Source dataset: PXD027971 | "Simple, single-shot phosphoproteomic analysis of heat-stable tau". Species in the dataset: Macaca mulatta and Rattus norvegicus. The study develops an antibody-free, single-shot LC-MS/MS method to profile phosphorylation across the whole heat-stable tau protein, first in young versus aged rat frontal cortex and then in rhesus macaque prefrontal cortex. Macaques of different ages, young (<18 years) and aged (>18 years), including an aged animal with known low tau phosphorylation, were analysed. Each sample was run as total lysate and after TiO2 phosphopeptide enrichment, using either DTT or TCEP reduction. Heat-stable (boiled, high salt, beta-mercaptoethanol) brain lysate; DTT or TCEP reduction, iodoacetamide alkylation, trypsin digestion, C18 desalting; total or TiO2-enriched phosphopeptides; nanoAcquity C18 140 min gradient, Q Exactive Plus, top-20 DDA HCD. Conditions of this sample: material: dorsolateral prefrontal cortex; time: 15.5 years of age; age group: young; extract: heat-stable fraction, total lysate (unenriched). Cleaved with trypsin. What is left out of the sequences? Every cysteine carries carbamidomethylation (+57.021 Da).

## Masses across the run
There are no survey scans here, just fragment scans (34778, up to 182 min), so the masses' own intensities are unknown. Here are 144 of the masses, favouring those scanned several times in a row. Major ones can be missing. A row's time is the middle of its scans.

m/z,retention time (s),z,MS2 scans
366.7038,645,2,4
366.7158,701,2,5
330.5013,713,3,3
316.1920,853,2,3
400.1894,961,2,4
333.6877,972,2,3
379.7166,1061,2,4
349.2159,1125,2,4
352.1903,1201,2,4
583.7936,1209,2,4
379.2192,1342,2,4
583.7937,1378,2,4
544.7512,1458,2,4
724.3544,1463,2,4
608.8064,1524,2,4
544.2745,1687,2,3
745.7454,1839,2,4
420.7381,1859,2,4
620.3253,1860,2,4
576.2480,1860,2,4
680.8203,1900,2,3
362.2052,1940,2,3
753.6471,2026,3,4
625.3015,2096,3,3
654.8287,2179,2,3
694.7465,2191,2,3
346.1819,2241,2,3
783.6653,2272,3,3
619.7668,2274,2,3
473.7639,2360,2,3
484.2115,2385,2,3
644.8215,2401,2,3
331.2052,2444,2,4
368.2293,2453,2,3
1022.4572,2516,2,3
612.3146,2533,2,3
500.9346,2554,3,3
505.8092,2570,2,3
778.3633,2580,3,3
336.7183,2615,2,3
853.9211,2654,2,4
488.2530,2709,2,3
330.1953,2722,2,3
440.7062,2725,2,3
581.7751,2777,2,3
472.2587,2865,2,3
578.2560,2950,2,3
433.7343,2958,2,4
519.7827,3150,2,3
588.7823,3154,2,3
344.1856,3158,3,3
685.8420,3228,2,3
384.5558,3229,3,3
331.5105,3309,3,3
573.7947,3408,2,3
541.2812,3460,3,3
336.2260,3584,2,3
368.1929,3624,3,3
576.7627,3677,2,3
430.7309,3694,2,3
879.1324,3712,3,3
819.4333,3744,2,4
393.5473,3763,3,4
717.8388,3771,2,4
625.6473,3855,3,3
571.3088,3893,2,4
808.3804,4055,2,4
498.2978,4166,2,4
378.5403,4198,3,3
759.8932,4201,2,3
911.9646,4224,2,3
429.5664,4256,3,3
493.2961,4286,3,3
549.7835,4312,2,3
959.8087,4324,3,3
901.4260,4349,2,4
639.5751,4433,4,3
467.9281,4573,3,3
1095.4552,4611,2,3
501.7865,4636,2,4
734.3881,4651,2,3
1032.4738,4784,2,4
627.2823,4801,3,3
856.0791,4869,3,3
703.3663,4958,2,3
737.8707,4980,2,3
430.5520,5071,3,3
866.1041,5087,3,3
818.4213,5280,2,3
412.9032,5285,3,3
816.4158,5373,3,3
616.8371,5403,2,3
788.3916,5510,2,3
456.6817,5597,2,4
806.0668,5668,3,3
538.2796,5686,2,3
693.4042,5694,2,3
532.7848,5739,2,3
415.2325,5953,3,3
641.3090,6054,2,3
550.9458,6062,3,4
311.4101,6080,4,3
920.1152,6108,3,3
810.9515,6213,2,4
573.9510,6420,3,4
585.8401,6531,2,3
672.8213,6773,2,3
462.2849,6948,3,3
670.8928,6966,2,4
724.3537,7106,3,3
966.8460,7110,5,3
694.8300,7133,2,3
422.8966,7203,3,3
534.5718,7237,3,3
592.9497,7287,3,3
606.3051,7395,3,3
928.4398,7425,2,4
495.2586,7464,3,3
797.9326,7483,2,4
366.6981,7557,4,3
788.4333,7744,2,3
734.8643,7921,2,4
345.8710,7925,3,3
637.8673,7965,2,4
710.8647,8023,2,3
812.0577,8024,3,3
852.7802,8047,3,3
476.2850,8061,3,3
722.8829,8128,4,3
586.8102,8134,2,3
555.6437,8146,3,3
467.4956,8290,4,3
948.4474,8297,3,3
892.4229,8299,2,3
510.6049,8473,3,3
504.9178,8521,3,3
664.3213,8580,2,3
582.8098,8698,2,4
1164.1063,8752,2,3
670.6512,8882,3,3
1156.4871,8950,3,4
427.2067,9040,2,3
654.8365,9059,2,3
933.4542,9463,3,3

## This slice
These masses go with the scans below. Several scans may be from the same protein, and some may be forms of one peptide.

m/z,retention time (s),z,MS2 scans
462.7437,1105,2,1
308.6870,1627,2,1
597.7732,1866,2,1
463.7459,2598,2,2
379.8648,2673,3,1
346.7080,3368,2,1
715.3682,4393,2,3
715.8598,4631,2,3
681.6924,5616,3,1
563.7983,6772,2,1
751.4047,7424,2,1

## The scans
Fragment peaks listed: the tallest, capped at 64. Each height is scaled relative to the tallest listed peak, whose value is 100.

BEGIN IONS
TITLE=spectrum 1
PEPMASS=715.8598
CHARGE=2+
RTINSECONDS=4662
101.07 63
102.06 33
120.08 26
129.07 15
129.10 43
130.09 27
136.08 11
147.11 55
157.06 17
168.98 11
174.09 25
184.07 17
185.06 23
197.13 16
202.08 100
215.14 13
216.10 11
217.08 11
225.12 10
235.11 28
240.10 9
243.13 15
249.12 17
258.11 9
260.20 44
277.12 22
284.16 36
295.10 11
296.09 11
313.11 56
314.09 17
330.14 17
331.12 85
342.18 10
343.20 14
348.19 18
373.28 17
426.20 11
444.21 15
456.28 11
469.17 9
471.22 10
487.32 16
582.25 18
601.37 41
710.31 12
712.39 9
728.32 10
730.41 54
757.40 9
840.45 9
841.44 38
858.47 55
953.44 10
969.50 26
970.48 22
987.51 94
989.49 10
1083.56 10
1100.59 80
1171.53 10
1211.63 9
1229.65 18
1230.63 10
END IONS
Ion assignments: immonium Q = 101.07, immonium E = 102.06, y1-18 = 129.10, y1-17 = 130.09, y1 = 147.11, a2 = 174.09, b2-18 = 184.07, b2-17 = 185.06, b2 = 202.08, int. Q[+0.9840]L-28 = 215.14, int. SQ[+0.9840] = 217.08, int. EQ-18 = 240.10, int. Q[+0.9840]L = 243.13, int. EQ = 258.11, y2 = 260.20, b3-18 = 313.11, b3-17 = 314.09, b3 = 331.12, int. NNL = 342.18, y3 = 373.28, b4-18 = 426.20, b4 = 444.21, int. ENNL = 471.22, y4 = 487.32, y5 = 601.37, y6-18 = 712.39, y6 = 730.41, y7-18 = 840.45, y7-17 = 841.44, y7 = 858.47, y8-18 = 969.50, y8-17 = 970.48, y8 = 987.51, y9-17 = 1083.56, y9 = 1100.59, b10 = 1171.53, y10-18 = 1211.63
Possible peptides:
* NSQ[+0.9840]LEQENNLLK, 98%

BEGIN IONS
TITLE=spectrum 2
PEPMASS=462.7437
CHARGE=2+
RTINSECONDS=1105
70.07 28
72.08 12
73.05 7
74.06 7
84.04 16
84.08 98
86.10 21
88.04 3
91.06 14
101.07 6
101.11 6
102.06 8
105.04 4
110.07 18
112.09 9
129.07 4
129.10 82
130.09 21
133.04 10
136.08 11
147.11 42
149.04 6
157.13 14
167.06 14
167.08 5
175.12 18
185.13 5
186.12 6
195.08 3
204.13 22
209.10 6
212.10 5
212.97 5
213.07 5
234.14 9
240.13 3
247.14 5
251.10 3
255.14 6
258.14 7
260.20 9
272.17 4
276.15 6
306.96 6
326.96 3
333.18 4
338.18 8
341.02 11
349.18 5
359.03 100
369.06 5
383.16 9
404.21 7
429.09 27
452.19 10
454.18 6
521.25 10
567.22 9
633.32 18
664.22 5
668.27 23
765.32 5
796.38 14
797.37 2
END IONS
Ion assignments: immonium T = 74.06, immonium E-18 = 84.04, immonium K-17 = 84.08, immonium Q = 101.07, a1 = 101.11, immonium E = 102.06, y1-18 = 129.10, y1-17 = 130.09, immonium Y = 136.08, y1 = 147.11, y2-18 = 186.12, y2 = 204.13, y3 = 333.18, y4 = 404.21, y6 = 633.32, y7 = 796.38
Possible peptides:
* KYTQAEGK, 99%

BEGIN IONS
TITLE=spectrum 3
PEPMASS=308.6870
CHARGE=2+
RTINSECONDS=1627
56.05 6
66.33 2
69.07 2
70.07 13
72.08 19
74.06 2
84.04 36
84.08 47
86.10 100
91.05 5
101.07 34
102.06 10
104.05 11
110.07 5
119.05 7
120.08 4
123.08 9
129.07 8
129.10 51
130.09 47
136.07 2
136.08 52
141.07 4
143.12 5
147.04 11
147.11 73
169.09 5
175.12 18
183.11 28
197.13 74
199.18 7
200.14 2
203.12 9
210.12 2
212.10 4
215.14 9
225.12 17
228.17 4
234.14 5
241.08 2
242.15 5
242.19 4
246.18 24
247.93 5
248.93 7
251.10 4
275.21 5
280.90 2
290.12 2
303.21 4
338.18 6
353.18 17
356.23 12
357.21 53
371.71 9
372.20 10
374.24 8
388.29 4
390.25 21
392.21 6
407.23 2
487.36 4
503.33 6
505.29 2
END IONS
Ion assignments: nothing assigned
Possible peptides: unknown

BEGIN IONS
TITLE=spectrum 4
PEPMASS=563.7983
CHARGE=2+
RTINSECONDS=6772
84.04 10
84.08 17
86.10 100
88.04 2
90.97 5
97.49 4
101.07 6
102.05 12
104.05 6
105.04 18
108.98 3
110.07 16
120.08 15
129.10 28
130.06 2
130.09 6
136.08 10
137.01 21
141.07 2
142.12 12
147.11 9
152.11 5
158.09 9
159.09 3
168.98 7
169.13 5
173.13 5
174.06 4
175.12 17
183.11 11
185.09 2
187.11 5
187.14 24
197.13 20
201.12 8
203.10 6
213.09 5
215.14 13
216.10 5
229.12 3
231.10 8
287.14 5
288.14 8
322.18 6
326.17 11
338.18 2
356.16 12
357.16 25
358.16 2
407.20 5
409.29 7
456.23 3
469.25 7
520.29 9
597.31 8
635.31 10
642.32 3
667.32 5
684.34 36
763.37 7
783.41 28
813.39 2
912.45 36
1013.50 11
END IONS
Ion assignments: immonium E-18 = 84.04, immonium L/I = 86.10, immonium Q = 101.07, immonium E = 102.05, immonium F = 120.08, y1-17 = 158.09, y1 = 175.12, int. VS = 187.11, a2 = 187.14, b2-18 = 197.13, int. EV-28 = 201.12, int. TE-28 = 203.10, int. TE-18 = 213.09, b2 = 215.14, int. SQ = 216.10, int. EV = 229.12, int. TE = 231.10, y2 = 322.18, b3-18 = 326.17, y3 = 469.25, y4 = 597.31, y5-17 = 667.32, y5 = 684.34, y6 = 783.41, y7 = 912.45, y8 = 1013.50
Possible peptides:
* LTEVSQFFR, 99%

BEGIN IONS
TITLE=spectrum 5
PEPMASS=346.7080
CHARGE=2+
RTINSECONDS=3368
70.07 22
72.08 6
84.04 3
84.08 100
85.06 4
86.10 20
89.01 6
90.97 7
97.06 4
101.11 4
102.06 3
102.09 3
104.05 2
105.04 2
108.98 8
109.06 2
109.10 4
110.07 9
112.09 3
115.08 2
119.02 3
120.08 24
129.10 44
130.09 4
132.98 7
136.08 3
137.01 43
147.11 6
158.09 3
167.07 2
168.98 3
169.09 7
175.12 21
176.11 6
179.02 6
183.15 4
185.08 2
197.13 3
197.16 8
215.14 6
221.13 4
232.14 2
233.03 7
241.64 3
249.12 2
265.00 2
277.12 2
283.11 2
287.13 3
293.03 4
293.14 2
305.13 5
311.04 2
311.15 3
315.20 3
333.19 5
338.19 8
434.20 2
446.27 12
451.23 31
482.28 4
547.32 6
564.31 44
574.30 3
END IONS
Ion assignments: nothing assigned
Possible peptides: unassigned

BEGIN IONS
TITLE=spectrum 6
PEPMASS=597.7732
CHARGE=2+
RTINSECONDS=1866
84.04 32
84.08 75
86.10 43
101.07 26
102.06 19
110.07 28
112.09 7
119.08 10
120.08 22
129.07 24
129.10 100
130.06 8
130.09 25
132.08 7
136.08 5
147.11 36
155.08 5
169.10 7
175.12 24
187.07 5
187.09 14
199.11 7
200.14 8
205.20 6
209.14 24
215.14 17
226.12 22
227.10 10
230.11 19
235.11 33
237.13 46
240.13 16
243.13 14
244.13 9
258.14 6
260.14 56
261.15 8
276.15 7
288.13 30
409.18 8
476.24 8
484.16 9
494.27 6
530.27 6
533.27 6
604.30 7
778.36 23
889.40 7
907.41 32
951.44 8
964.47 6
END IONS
Ion assignments: immonium E-18 = 84.04, immonium K-17 = 84.08, immonium E = 102.06, y1-18 = 129.10, y1-17 = 130.09, y1 = 147.11, int. GAT = 230.11, y2-17 = 244.13, a2 = 260.14, y2 = 261.15, b2 = 288.13, y4 = 476.24, y6 = 604.30, y8 = 778.36, y9-18 = 889.40, y9 = 907.41
Possible peptides:
* TWESSGATNNK, 99%

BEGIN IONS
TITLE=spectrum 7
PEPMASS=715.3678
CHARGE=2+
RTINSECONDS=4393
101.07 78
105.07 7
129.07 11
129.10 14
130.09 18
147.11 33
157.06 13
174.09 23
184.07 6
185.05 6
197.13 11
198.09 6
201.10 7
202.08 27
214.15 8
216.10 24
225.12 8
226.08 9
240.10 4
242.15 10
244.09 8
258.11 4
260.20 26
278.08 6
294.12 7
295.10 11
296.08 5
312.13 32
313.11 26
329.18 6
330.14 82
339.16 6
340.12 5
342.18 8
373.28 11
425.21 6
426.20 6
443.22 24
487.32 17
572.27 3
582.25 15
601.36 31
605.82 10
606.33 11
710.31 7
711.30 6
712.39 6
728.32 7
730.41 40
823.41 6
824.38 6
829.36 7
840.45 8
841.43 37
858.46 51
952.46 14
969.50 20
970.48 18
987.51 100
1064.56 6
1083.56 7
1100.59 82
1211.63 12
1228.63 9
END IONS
Relative to scan 1, the neutral mass is about 0.98 Da lighter. Shared peaks include scan 1's y2, y3, y4, y5, y6, y7, y8 and y9. Moved by the same mass: scan 1's b3 to 330.14, b4 to 443.22.
Ion assignments: immonium Q = 101.07, y1-18 = 129.10, y1-17 = 130.09, y1 = 147.11, a2 = 174.09, b2-18 = 184.07, b2-17 = 185.05, int. SQ-18 = 198.09, b2 = 202.08, int. QL-28 = 214.15, int. SQ = 216.10, int. EN-18 = 226.08, int. EQ-18 = 240.10, int. QL = 242.15, int. EN = 244.09, int. EQ = 258.11, y2 = 260.20, b3-18 = 312.13, b3-17 = 313.11, int. SQL = 329.18, b3 = 330.14, int. NNL = 342.18, y3 = 373.28, b4-18 = 425.21, b4-17 = 426.20, b4 = 443.22, y4 = 487.32, y5 = 601.36, y10-18^2+ = 605.82, y10-18^2+ isotope = 606.33, y6 = 730.41, b7 = 829.36, y7-18 = 840.45, y7-17 = 841.43, y7 = 858.46, y8-18 = 969.50, y8-17 = 970.48, y8 = 987.51, y9-17 = 1083.56, y9 = 1100.59, y10-17 = 1211.63
Possible peptides:
* NSQLEQENNLLK, 99%

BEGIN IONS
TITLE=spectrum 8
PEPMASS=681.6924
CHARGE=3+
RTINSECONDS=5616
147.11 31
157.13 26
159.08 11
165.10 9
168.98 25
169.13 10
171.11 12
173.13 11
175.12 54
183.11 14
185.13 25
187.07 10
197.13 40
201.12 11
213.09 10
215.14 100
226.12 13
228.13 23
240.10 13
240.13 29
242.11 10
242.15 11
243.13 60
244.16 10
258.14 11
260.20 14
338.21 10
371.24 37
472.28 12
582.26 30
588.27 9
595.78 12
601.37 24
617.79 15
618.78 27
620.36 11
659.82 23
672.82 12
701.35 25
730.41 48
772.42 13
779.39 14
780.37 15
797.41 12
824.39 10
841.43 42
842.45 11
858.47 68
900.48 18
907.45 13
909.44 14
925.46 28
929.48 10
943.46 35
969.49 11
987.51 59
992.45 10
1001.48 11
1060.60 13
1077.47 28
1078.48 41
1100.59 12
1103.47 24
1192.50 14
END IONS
Compared with scan 1, the neutral mass is about 612.35 Da heavier. Shared peaks include scan 1's y1, y2, y5, y6, y7, y8 and y9.
Ion assignments: y1 = 147.11, a2 = 215.14, b2 = 243.13, y4^2+ = 244.16, y2 = 260.20, b3-18 = 338.21, y5 = 601.37, y6 = 730.41, b7-18 = 797.41, y7-17 = 841.43, y7 = 858.47, b8-18 = 925.46, y8-18 = 969.49, y8 = 987.51, y9 = 1100.59
Possible peptides:
* ELIEKN[+0.9840]SQLEQENNLLK, 80%
* ELIEKNSQ[+0.9840]LEQENNLLK, 10%

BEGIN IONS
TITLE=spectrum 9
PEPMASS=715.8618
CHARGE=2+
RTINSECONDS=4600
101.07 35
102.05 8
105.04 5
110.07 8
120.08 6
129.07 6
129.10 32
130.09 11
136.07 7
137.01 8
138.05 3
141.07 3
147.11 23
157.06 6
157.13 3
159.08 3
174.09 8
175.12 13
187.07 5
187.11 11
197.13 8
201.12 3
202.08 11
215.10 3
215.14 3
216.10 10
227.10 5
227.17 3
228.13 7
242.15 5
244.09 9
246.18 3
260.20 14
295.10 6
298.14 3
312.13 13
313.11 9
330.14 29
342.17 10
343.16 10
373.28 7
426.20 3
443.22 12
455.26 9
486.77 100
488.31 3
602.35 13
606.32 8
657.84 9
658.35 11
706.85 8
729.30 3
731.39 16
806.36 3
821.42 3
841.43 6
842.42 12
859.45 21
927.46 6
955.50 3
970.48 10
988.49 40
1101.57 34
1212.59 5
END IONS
The same precursor as scan 1. A modification may sit on another residue here, which would move the fragments between the two sites. Recurring here: that scan's b2, y1, y2 and y3.
Ion assignments: immonium Q = 101.07, immonium E = 102.05, y1-18 = 129.10, y1-17 = 130.09, y1 = 147.11, a2 = 174.09, b2 = 202.08, int. SQ = 216.10, int. LL = 227.17, int. QL = 242.15, int. EN = 244.09, y2 = 260.20, b3-18 = 312.13, b3-17 = 313.11, b3 = 330.14, int. NN[+0.9840]L = 343.16, y3 = 373.28, b4-17 = 426.20, b4 = 443.22, y4 = 488.31, y5 = 602.35, y10-18^2+ = 606.32, prec-18^2+ = 706.85, y6 = 731.39, y7-18 = 841.43, y7-17 = 842.42, y7 = 859.45, y8-18 = 970.48, y8 = 988.49, y9 = 1101.57
Possible peptides:
* NSQLEQENN[+0.9840]LLK, 95%

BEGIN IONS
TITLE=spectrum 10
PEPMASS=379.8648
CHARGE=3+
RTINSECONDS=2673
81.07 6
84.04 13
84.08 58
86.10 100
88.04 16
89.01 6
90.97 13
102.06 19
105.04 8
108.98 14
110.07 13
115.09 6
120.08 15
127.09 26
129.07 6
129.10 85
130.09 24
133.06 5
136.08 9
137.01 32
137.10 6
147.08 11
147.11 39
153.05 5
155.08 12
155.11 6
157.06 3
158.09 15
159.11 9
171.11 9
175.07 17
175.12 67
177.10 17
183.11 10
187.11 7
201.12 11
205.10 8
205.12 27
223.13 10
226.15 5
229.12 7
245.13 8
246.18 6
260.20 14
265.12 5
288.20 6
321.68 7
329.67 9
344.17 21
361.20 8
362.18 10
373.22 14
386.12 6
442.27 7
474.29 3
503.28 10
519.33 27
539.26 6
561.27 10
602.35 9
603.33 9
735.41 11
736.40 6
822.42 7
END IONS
Ion assignments: immonium E-18 = 84.04, immonium K-17 = 84.08, immonium L/I = 86.10, immonium D = 88.04, immonium E = 102.06, immonium F = 120.08, y1-18 = 129.10, y1-17 = 130.09, y1 = 147.11, a2 = 201.12, b2 = 229.12, int. PFK = 373.22, y4 = 519.33, y6 = 735.41, y7 = 822.42
Possible peptides:
* LDSSSEPFKK, 99%

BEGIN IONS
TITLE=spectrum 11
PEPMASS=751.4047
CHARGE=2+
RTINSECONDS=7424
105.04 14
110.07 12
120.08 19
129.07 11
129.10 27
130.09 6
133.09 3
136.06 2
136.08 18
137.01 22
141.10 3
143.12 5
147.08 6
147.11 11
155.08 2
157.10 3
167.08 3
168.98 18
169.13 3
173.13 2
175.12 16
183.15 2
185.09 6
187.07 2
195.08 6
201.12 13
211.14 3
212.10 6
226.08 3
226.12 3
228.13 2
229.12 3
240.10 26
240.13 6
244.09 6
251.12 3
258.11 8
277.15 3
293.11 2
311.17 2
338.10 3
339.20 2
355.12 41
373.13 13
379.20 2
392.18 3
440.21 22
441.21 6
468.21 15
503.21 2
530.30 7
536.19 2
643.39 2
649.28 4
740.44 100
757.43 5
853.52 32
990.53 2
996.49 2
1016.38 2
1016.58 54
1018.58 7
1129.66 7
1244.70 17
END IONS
Ion assignments: immonium Y = 136.08, y1 = 175.12, int. LP-28 = 183.15, int. DI-28 = 201.12, int. LP = 211.14, int. DI = 229.12, b2-18 = 240.10, int. QD = 244.09, b2 = 258.11, int. IY = 277.15, b3-18 = 355.12, b3 = 373.13, b4-18 = 468.21, y5 = 530.30, y6 = 643.39, b5 = 649.28, y7 = 740.44, y8 = 853.52, y9 = 1016.58, y11 = 1244.70
Possible peptides:
* EQDIYLPIANVAR, 99%

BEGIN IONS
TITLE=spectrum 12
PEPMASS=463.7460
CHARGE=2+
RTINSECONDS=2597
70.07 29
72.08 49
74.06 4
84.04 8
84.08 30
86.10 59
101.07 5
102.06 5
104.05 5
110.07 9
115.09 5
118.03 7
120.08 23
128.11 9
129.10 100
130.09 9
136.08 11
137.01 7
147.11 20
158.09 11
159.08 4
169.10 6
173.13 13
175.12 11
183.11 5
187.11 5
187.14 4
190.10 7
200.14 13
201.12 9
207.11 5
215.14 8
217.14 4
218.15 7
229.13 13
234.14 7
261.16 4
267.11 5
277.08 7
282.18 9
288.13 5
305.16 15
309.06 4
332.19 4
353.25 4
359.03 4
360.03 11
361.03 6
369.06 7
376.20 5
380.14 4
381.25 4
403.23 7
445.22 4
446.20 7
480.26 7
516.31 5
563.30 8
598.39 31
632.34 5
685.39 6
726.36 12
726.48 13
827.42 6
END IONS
Ion assignments: immonium V = 72.08, immonium T = 74.06, immonium E-18 = 84.04, immonium K-17 = 84.08, immonium L/I = 86.10, immonium E = 102.06, y1-18 = 129.10, y1-17 = 130.09, immonium Y = 136.08, y1 = 147.11, a2 = 173.13, b2-18 = 183.11, b2 = 201.12, y2 = 234.14, int. YSE = 380.14, y5 = 563.30, y7 = 827.42
Possible peptides:
* VTYSEISK, 99%

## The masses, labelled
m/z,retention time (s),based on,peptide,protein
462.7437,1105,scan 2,KYTQAEGK,ACYP1
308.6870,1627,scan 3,no label,-
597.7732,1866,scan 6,TWESSGATNNK,Ankyrin-3 (G7N2F0)
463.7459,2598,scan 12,VTYSEISK,Ankyrin-3 (G7N2F0)
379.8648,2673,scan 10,LDSSSEPFKK,TSC22D1
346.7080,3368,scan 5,no label,-
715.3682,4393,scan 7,NSQLEQENNLLK,TSC22D1
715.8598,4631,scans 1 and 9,NSQ[+0.9840]LEQENNLLK,TSC22D1
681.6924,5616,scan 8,ELIEKN[+0.9840]SQLEQENNLLK (uncertain),TSC22D1
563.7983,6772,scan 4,LTEVSQFFR,Ankyrin-3 (G7N2F0)
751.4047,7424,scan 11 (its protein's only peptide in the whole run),EQDIYLPIANVAR,Nfyb (rests on one peptide)

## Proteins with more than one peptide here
- Scans 1, 7, 8, 9 and 10: 3 peptides of TSC22 domain family protein 1 (TSC22D1, A0A1D5RDM4). These scans cover residues 410-419 and 1005-1021 of its 1066 residues.
- Scans 4, 6 and 12: 3 peptides of Ankyrin-3 (EGK_19834, G7N2F0). These scans cover residues 2588-2596, 2854-2864 and 3017-3024 of its 4376 residues.